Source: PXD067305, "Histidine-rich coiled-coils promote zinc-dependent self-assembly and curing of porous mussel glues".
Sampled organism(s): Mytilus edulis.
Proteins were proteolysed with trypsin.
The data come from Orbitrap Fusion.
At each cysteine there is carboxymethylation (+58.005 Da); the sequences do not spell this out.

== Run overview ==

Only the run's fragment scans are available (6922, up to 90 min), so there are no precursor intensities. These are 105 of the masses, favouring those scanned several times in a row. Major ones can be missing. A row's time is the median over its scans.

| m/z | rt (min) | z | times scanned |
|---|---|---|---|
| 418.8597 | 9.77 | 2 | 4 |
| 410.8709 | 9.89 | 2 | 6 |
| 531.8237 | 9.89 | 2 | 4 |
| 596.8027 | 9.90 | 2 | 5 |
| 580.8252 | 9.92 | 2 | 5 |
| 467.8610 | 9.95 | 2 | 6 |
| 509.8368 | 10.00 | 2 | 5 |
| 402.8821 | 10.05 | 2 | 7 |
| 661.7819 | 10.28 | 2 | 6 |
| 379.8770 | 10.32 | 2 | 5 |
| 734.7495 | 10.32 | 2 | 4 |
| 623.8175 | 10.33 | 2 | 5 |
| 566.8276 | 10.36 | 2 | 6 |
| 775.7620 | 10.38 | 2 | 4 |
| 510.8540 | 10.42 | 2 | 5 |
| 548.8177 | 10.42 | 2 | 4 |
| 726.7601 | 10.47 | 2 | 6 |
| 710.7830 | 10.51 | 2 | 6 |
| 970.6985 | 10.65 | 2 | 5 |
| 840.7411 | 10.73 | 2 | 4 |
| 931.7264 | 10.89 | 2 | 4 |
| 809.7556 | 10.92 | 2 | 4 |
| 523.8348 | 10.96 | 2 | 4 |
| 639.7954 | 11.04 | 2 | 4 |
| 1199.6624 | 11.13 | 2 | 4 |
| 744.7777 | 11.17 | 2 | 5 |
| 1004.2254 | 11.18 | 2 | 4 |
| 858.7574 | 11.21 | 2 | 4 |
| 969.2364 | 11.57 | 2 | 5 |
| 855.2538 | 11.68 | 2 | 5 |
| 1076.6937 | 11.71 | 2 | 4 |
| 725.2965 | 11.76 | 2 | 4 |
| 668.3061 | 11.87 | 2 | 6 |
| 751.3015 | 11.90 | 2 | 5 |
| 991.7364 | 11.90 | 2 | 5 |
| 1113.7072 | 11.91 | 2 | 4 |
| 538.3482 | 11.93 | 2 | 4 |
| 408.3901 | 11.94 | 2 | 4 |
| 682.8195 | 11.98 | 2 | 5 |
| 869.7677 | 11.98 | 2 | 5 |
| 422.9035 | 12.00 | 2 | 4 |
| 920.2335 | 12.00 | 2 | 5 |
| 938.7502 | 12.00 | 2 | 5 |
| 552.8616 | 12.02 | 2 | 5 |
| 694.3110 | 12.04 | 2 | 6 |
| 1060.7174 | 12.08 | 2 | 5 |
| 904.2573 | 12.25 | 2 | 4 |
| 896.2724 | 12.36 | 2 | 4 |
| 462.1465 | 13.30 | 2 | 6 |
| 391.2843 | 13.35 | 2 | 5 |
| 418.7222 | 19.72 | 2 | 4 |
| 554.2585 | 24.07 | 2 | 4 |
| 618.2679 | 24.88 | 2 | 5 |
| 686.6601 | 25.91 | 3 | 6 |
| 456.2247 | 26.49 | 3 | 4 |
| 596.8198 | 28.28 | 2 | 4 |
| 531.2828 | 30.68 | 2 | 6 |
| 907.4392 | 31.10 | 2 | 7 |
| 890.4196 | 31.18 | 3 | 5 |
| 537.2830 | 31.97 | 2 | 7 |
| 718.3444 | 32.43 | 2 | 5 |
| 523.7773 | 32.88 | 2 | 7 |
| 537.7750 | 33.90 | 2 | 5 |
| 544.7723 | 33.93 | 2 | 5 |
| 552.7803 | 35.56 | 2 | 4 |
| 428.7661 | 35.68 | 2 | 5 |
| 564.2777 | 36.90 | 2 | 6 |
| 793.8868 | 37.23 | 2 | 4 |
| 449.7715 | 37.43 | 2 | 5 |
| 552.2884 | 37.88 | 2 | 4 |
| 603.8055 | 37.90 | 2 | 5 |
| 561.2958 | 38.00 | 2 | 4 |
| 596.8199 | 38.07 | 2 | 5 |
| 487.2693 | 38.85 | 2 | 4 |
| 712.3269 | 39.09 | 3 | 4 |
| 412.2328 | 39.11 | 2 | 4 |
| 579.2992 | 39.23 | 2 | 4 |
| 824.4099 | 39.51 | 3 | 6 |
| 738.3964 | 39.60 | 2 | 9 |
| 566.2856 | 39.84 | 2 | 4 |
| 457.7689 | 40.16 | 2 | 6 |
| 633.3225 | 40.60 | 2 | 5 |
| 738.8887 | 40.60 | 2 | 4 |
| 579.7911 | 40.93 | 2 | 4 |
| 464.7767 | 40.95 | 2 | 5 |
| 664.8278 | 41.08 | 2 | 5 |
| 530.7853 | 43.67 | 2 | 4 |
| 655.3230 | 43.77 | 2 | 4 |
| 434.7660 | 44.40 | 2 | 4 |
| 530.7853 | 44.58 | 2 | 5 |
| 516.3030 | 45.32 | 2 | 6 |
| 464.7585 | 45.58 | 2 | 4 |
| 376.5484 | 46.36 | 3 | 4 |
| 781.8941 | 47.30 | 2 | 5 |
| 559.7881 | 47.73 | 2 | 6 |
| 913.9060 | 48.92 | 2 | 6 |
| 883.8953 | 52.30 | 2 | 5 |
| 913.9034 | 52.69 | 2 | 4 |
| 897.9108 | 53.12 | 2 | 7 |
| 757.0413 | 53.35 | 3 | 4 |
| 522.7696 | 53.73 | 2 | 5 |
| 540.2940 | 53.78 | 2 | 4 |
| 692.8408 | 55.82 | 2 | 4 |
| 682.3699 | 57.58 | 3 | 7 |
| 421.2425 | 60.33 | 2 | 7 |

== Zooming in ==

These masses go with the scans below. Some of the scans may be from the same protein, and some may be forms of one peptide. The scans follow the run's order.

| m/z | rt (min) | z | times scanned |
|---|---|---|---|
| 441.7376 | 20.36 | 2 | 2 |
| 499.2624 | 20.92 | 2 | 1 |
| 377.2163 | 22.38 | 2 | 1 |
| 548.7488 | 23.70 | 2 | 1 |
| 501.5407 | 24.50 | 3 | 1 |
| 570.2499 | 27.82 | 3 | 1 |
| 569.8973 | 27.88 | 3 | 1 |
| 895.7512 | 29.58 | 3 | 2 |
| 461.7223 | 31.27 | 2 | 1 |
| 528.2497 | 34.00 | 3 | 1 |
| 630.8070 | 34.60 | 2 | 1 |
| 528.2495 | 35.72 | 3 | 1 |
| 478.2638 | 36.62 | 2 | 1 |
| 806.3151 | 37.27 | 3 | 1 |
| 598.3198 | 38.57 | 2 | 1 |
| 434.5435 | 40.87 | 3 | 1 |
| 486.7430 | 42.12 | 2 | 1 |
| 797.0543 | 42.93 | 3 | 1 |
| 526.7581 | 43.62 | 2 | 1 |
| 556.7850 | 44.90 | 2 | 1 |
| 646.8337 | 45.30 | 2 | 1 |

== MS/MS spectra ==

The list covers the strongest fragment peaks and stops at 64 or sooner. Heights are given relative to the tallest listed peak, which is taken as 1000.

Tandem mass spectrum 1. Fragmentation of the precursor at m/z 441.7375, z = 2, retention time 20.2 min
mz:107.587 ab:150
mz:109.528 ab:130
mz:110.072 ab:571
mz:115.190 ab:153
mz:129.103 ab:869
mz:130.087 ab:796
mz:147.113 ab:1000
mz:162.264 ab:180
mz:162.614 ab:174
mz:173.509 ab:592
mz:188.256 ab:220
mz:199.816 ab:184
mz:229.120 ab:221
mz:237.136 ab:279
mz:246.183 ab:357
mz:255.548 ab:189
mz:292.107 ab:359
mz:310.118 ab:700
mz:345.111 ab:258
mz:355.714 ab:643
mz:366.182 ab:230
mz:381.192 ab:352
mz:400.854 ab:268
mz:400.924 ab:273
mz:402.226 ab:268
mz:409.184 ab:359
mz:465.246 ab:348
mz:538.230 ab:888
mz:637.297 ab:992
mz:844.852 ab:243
Top hit: GDHVEVVK (0.98)
Protein: Heavy metal-binding protein HIP (P83425)
Interpreted peaks: 110.072 is Imm-H | 129.103 is y(1)-H2O | 130.087 is y(1)-NH3 | 147.113 is y(1) | 229.120 is int VE | 237.136 is int HV | 246.183 is y(2) | 292.107 is b(3)-H2O | 310.118 is b(3) | 355.714 is y(6)²⁺ | 381.192 is a(4) | 409.184 is b(4) | 465.246 is int HVEV | 538.230 is b(5) | 637.297 is b(6)

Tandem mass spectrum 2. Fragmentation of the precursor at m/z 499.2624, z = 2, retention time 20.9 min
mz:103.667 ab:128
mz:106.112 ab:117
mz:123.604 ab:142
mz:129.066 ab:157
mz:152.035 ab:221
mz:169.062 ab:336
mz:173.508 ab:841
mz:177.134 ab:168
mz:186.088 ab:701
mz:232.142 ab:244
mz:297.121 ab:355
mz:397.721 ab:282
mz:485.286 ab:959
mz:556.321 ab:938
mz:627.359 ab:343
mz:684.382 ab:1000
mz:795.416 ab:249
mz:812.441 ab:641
Top hit: GQQGAAGPVGR (0.99)
Protein: Precollagen D (preCol-D, O44367)
Interpreted peaks: 129.066 is int GA | 169.062 is b(2)-NH3 | 186.088 is b(2) | 232.142 is y(2) | 297.121 is b(3)-NH3 | 485.286 is y(5) | 556.321 is y(6) | 627.359 is y(7) | 684.382 is y(8) | 795.416 is y(9)-NH3 | 812.441 is y(9)

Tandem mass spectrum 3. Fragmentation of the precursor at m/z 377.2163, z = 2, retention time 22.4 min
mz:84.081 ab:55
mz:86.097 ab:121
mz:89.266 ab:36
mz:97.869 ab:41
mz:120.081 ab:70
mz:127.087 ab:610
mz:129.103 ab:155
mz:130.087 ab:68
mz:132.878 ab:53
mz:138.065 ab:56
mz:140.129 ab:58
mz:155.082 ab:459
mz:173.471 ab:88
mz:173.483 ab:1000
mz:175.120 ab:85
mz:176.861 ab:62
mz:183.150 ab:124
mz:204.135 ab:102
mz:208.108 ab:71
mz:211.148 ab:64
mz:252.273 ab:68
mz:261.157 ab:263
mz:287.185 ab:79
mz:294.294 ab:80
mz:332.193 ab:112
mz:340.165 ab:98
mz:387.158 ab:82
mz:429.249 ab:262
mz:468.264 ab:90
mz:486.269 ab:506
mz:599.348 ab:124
Top hit: GPIGPAGGK (0.99)
Protein: Nongradient byssal (O76271)
Interpreted peaks: 84.081 is Imm-K-NH3 | 86.097 is Imm-L/I | 127.087 is a(2) | 129.103 is y(1)-H2O | 130.087 is y(1)-NH3 | 155.082 is b(2) | 204.135 is y(2) | 261.157 is y(3) | 332.193 is y(4) | 429.249 is y(5) | 486.269 is y(6) | 599.348 is y(7)

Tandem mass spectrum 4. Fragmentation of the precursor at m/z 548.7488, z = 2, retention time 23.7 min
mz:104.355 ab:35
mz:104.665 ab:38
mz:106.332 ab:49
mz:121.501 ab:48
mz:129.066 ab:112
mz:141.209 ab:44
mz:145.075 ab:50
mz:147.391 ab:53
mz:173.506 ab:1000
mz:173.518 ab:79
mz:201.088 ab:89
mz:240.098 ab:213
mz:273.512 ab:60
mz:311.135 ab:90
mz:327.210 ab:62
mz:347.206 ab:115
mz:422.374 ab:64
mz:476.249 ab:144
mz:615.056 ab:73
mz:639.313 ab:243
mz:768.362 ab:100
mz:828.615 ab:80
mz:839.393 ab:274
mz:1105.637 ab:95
Top hit: EQAEYEATR (0.99)
Protein: TG (MEDL_30766, A0A8S3S8M8)
Interpreted peaks: 240.098 is b(2)-H2O | 311.135 is b(3)-H2O | 347.206 is y(3) | 476.249 is y(4) | 639.313 is y(5) | 768.362 is y(6) | 839.393 is y(7)

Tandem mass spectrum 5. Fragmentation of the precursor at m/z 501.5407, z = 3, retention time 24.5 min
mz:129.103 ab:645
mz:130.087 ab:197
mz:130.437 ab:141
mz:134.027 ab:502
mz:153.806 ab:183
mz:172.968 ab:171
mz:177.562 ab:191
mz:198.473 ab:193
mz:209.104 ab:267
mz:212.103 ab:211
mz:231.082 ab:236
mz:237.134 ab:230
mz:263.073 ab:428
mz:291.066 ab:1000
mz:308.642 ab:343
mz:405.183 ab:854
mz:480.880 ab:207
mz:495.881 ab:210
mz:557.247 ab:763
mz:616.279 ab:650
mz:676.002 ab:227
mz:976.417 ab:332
Top hit: CEVHACKPNPCK (0.90)
Protein: Foot protein 2 (fp-2, Q1XBT8)
Interpreted peaks: 129.103 is y(1)-H2O | 130.087 is y(1)-NH3 | 134.027 is a(1) | 209.104 is int HA | 212.103 is int PN | 237.134 is int VH | 263.073 is a(2) | 291.066 is b(2) | 308.642 is y(5)²⁺ | 405.183 is y(3) | 557.247 is y(9)²⁺ | 616.279 is y(5)

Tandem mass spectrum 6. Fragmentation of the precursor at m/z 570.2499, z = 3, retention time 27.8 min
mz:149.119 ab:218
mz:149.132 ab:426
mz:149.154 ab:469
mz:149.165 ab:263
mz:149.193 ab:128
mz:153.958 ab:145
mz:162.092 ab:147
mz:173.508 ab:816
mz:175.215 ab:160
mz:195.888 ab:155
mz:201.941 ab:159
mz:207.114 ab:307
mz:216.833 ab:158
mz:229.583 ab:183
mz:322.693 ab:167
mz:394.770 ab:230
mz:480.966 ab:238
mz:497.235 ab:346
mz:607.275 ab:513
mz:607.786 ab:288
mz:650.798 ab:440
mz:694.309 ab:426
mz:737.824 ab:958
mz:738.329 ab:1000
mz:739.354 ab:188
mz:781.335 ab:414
Top hit: FSSSSGYGGGSSRVCGR (0.90)
Protein: Keratin, type I cytoskeletal 9 (KRT9, P35527, Homo sapiens) (or a close relative), a common contaminant
Interpreted peaks: 207.114 is a(2) | 497.235 is y(10)²⁺ | 607.275 is y(12)²⁺ | 650.798 is y(13)²⁺ | 694.309 is y(14)²⁺ | 737.824 is y(15)²⁺ | 738.329 is y(15)²⁺ isotope | 781.335 is y(16)²⁺

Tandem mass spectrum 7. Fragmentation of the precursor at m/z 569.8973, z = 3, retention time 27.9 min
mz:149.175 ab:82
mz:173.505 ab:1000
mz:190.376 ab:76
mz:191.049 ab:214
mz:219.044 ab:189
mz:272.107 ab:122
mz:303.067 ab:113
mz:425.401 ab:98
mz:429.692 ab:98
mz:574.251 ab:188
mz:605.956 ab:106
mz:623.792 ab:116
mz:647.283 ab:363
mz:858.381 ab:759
Top hit: CGENVCKPNPCQNK (0.90)
Protein: a variant or close relative of Foot protein 2 (fp-2, Q1XBT8)
Interpreted peaks: 191.049 is a(2) | 219.044 is b(2) | 429.692 is y(7)²⁺ | 574.251 is y(9)²⁺ | 647.283 is y(5) | 858.381 is y(7)

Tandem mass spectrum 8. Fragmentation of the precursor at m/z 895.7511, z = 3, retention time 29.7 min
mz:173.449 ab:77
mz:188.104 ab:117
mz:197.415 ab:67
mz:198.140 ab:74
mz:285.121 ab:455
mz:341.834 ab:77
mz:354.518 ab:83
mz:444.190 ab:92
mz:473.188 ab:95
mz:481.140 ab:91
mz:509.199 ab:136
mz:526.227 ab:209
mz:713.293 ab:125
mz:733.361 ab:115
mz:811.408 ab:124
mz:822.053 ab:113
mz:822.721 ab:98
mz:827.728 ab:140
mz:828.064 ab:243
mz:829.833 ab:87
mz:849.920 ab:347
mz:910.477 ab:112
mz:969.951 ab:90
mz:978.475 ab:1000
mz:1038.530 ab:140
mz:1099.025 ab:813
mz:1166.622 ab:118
Top hit: TVYSGGYHLGDSHVVTYMDYYKK as its M+2 isotope (0.30) or HFGM[Oxidation]PASRHFGMPASRHFGMPASR (0.10) or another sequence or form (0.60)
The fragments do not clearly separate these candidates.
Protein: Uncharacterized protein (MEDL_37421, A0A8S3SRJ7), if the peptide is right
Interpreted peaks (best match): 969.951 is y(16)-NH3²⁺ | 978.475 is b(9)

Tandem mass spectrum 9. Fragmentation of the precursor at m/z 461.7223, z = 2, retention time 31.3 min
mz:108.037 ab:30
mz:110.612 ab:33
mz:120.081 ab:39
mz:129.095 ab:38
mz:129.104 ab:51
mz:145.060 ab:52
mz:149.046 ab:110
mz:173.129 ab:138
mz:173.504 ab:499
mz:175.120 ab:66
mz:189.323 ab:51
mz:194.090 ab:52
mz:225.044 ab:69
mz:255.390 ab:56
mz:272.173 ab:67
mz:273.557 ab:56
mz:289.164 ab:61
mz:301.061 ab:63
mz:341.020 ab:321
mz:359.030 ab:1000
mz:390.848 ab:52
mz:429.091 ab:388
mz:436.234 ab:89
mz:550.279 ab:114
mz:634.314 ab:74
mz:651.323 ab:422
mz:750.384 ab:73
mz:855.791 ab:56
Top hit: DGVTNFNR (0.99)
Protein: Thymosin beta (MEDL_22125, A0A8S3RLW7)
Interpreted peaks: 120.081 is Imm-F | 145.060 is a(2) | 175.120 is y(1) | 289.164 is y(2) | 436.234 is y(3) | 550.279 is y(4) | 651.323 is y(5) | 750.384 is y(6)

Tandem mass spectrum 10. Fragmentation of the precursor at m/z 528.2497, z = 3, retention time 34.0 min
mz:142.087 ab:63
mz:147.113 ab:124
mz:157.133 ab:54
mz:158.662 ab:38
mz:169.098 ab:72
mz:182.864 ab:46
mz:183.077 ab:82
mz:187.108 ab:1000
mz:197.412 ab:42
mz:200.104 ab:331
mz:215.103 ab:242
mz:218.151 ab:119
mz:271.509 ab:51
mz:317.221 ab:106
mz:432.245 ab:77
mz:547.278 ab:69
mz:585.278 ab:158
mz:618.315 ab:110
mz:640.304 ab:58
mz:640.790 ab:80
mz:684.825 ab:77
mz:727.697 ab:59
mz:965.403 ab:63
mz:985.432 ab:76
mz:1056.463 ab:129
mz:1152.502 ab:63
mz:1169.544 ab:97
Top hit: DVAQIADDHAN[Deamidated]DVAK (0.98)
Protein: Uncharacterized protein (MEDL_63526, A0A8S3VAJ8)
Interpreted peaks: 147.113 is y(1) | 187.108 is a(2) | 200.104 is int AQ | 215.103 is b(2) | 218.151 is y(2) | 317.221 is y(3) | 432.245 is y(4) | 547.278 is y(5) | 585.278 is y(11)²⁺ | 618.315 is y(6) | 640.304 is y(12)-H2O²⁺ | 640.790 is y(12)-NH3²⁺ | 684.825 is y(13)²⁺ | 985.432 is y(9) | 1056.463 is y(10) | 1152.502 is y(11)-NH3 | 1169.544 is y(11)

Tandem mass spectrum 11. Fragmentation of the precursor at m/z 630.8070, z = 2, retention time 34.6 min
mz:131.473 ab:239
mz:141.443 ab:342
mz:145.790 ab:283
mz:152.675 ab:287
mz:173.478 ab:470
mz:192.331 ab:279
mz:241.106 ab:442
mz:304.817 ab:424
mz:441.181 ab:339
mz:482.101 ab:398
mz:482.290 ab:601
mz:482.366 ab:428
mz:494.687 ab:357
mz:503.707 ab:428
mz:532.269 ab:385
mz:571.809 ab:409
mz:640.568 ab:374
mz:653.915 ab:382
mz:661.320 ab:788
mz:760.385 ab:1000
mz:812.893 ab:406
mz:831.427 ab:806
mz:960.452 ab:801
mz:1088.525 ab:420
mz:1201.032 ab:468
Top hit: ATQEAVEDLER (0.99)
Protein: MYH6_7 (MEDL_36678, A0A8S3SV11)
Interpreted peaks: 532.269 is y(4) | 661.320 is y(5) | 760.385 is y(6) | 831.427 is y(7) | 960.452 is y(8) | 1088.525 is y(9)

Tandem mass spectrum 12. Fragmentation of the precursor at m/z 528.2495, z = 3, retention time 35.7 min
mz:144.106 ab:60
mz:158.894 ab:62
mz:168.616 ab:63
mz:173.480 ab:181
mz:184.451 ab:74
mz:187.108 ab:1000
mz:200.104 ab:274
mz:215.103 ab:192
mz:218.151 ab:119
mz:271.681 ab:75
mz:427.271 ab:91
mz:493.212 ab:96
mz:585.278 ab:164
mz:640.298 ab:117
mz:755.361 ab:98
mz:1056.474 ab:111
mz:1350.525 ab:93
Same precursor as scan 10, but 2 min later. Recurring here: scan 10's b(2), y(2), y(10) and y(11)²⁺.
Top hit: DVAQIADDHAN[Deamidated]DVAK (0.80) or another sequence or form (0.20)
Protein: Uncharacterized protein (MEDL_63526, A0A8S3VAJ8), if the peptide is right
Interpreted peaks: 187.108 is a(2) | 200.104 is int AQ | 215.103 is b(2) | 218.151 is y(2) | 493.212 is y(9)²⁺ | 585.278 is y(11)²⁺ | 640.298 is y(12)-H2O²⁺ | 755.361 is y(7) | 1056.474 is y(10)

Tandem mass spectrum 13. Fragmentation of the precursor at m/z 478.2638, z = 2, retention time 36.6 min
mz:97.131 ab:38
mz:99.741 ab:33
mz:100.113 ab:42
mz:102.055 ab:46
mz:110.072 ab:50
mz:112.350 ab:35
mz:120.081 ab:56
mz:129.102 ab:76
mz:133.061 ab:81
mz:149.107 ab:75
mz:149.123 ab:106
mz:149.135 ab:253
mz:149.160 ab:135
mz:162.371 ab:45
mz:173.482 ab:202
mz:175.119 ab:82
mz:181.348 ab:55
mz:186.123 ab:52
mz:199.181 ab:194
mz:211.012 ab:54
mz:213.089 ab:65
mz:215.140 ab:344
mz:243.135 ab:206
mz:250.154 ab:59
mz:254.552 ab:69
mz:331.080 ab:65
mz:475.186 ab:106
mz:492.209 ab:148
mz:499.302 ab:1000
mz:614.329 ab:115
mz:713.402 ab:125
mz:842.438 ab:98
Top hit: IEVDPINR (0.50) or IEVDPLNR (0.50)
Mass alone cannot separate the I and L versions.
Protein: SRCR domain-containing protein (MEDL_61349, A0A8S3UZ69)
Interpreted peaks (best match): 102.055 is Imm-E | 175.119 is y(1) | 213.089 is int DP | 215.140 is a(2) | 243.135 is b(2) | 250.154 is y(4)²⁺ | 499.302 is y(4) | 614.329 is y(5) | 713.402 is y(6) | 842.438 is y(7)

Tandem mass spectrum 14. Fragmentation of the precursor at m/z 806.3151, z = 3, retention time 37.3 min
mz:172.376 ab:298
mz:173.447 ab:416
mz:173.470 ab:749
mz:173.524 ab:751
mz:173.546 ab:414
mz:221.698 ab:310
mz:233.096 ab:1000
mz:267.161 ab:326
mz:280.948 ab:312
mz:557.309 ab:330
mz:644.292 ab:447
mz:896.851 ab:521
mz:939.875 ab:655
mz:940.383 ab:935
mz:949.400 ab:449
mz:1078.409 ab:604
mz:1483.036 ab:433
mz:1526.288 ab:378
Top hit: CVGGYSGPTCQENACKPNPCR as its M+1 isotope (0.60) or another sequence or form (0.40)
Protein: Foot protein 2 (fp-2, Q1XBT8), if the peptide is right
Interpreted peaks: 233.096 is a(2) | 644.292 is y(5) | 939.875 is y(16)²⁺ | 940.383 is y(16)²⁺ isotope | 1078.409 is y(19)²⁺

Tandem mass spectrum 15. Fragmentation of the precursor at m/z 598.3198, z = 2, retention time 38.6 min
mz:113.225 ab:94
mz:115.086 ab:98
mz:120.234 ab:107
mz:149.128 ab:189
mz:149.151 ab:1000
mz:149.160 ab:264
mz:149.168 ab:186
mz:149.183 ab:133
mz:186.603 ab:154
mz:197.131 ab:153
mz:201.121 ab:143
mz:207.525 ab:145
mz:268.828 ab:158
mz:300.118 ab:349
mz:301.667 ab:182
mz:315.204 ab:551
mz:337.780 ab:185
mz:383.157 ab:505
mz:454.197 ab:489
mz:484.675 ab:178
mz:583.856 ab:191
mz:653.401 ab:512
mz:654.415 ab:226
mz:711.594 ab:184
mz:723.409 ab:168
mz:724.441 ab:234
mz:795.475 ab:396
Top hit: [Acetyl]-ADATAAPAVAPAK (0.90)
Protein: H1_5 (MEDL_17864, A0A8S3R8S5)
Interpreted peaks: 201.121 is y(2)-NH3 | 300.118 is b(3) | 315.204 is y(3) | 383.157 is b(4)-H2O | 454.197 is b(5)-H2O | 653.401 is y(7) | 724.441 is y(8) | 795.475 is y(9)

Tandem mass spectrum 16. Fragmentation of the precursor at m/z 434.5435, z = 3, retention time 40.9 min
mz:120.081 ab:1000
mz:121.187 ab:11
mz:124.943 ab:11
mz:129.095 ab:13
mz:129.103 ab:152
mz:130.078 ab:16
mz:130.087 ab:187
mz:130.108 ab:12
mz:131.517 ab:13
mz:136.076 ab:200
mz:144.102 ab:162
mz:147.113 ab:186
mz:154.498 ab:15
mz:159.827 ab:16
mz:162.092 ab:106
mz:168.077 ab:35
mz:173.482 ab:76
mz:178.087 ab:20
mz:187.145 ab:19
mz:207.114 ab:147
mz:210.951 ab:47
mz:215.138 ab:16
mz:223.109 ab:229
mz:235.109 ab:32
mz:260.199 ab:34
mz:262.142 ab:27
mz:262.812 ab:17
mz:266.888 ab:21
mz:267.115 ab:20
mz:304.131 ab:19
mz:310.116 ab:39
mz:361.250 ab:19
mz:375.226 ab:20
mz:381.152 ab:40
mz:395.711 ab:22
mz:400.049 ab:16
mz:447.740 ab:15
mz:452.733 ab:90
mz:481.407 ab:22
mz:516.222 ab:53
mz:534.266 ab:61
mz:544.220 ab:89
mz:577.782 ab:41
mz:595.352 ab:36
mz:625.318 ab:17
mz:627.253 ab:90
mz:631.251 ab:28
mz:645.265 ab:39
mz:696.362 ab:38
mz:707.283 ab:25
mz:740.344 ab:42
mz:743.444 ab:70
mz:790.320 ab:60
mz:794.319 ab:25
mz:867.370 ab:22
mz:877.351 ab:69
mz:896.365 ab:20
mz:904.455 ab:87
Top hit: FSYGGHT[Formyl]YTLK (0.75) or FSYGGHTYT[Formyl]LK (0.10) or another sequence or form (0.15)
The fragments leave the site open.
Protein: Uncharacterized protein (MEDL_37425, A0A8S3SWZ3)
Interpreted peaks (best match): 120.081 is Imm-F | 129.103 is y(1)-H2O | 130.087 is y(1)-NH3 | 136.076 is Imm-Y | 147.113 is y(1) | 187.145 is int TL-CO | 207.114 is a(2) | 215.138 is int TL | 235.109 is b(2) | 260.199 is y(2) | 361.250 is y(3) | 381.152 is int GGHT[Formyl] | 395.711 is y(6)²⁺ | 452.733 is y(8)²⁺ | 534.266 is y(9)²⁺ | 577.782 is y(10)²⁺ | 904.455 is y(8)

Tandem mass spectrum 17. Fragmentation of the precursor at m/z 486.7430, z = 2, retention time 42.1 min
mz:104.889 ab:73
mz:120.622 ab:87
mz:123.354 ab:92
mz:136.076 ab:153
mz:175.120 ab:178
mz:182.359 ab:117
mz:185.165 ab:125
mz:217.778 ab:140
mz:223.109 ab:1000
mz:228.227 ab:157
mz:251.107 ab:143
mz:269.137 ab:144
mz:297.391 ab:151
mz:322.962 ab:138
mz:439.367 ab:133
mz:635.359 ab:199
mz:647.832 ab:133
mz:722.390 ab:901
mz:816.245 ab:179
Top hit: SYSAELFR (0.90)
Protein: MYH6_7 (MEDL_36678, A0A8S3SV11)
Interpreted peaks: 136.076 is Imm-Y | 175.120 is y(1) | 223.109 is a(2) | 251.107 is b(2) | 635.359 is y(5) | 722.390 is y(6)

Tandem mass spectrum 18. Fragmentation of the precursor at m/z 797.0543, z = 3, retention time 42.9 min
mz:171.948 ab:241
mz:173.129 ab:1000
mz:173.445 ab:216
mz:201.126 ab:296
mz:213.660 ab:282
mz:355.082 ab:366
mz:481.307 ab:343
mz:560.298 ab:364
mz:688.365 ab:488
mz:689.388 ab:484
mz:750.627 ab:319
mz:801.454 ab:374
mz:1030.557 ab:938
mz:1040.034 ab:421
Top hit: SIQTENDLDNTQTQLQDVQAK (0.90)
Protein: Tropomyosin (Q25457)
Interpreted peaks: 173.129 is a(2) | 201.126 is b(2) | 560.298 is y(5) | 688.365 is y(6) | 801.454 is y(7) | 1030.557 is y(9)

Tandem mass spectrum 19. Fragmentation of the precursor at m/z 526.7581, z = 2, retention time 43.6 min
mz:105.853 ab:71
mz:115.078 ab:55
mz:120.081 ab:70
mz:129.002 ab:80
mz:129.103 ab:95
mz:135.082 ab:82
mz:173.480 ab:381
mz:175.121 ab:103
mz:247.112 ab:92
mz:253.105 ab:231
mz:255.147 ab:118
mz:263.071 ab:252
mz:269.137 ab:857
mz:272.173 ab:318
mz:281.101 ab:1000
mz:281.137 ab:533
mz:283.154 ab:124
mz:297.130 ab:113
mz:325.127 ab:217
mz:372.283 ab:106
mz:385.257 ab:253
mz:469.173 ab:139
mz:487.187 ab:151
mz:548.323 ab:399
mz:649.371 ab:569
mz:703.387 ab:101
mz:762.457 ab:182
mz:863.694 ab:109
Top hit: ECITYIPR (0.99)
Protein: Metalloendopeptidase (MEDL_10202, A0A8S3QJ41)
Interpreted peaks: 175.121 is y(1) | 255.147 is y(2)-NH3 | 263.071 is a(2) | 272.173 is y(2) | 385.257 is y(3) | 487.187 is b(4)-H2O | 548.323 is y(4) | 649.371 is y(5) | 762.457 is y(6)

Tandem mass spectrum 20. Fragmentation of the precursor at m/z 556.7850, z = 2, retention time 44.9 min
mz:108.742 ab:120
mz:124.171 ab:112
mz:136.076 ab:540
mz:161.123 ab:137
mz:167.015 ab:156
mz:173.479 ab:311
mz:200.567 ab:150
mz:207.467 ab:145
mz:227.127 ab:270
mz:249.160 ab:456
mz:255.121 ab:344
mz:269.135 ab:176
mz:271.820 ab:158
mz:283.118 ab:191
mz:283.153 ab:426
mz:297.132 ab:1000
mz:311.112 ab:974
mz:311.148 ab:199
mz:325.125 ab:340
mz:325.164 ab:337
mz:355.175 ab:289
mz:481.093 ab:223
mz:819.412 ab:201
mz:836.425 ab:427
Top hit: unknown

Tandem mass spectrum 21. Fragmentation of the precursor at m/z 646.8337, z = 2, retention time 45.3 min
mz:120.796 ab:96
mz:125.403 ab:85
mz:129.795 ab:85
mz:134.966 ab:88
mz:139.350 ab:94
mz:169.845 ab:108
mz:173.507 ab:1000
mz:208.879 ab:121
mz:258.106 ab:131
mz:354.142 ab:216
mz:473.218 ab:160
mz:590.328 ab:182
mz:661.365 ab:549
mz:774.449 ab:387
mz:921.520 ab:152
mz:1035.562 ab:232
Top hit: EQNFIAQSLSR (0.99)
Protein: VWFA domain-containing protein (MEDL_33133, A0A8S3SF96)
Interpreted peaks: 258.106 is b(2) | 354.142 is b(3)-H2O | 590.328 is y(5) | 661.365 is y(6) | 774.449 is y(7) | 921.520 is y(8) | 1035.562 is y(9)

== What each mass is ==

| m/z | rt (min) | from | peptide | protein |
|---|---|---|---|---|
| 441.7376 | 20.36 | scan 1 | GDHVEVVK | Heavy metal-binding protein HIP (P83425) |
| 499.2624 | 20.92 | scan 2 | GQQGAAGPVGR | preCol-D |
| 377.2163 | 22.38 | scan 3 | GPIGPAGGK | Nongradient byssal (O76271) |
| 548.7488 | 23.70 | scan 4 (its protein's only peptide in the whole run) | EQAEYEATR | TG (A0A8S3S8M8) (rests on one peptide) |
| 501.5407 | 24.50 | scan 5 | CEVHACKPNPCK | fp-2 |
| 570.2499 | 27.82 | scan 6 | FSSSSGYGGGSSRVCGR | KRT9 of Homo sapiens (or a close relative), a contaminant |
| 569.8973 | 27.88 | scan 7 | CGENVCKPNPCQNK | a variant or close relative of fp-2 |
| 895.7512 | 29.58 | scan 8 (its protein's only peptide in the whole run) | TVYSGGYHLGDSHVVTYMDYYKK as its M+2 isotope (only a guess) | Uncharacterized protein (A0A8S3SRJ7), if the peptide is right (rests on one peptide) |
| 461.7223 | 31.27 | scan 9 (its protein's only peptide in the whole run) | DGVTNFNR | Thymosin beta (A0A8S3RLW7) (rests on one peptide) |
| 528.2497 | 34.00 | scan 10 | DVAQIADDHAN[Deamidated]DVAK | Uncharacterized protein (A0A8S3VAJ8) |
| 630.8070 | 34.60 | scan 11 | ATQEAVEDLER | MYH6_7 (A0A8S3SV11) |
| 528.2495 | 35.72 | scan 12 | DVAQIADDHAN[Deamidated]DVAK (uncertain) | Uncharacterized protein (A0A8S3VAJ8), if the peptide is right |
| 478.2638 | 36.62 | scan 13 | IEVDPINR (I or L uncertain) | SRCR domain-containing protein (A0A8S3UZ69) |
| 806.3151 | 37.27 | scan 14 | CVGGYSGPTCQENACKPNPCR as its M+1 isotope (uncertain) | fp-2, if the peptide is right |
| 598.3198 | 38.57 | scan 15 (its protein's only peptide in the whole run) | [Acetyl]-ADATAAPAVAPAK | H1_5 (A0A8S3R8S5) (rests on one peptide) |
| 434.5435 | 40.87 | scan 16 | FSYGGHT[Formyl]YTLK (site uncertain) | Uncharacterized protein (A0A8S3SWZ3) |
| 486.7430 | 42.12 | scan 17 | SYSAELFR | MYH6_7 (A0A8S3SV11) |
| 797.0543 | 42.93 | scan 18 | SIQTENDLDNTQTQLQDVQAK | Tropomyosin (Q25457) |
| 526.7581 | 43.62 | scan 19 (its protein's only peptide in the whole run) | ECITYIPR | Metalloendopeptidase (A0A8S3QJ41) (rests on one peptide) |
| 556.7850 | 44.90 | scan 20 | not assigned | - |
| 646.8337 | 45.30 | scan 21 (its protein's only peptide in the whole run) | EQNFIAQSLSR | VWFA domain-containing protein (A0A8S3SF96) (rests on one peptide) |

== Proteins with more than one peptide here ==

- Scans 5 and 7: 2 peptides of Foot protein 2 (fp-2, Q1XBT8) or of its close relatives. Scan 14 may belong here too.
- Scans 11 and 17: 2 peptides of MYH6_7 (MEDL_36678, A0A8S3SV11). These scans cover residues 1101-1111 and 1516-1523 of its 2018 residues.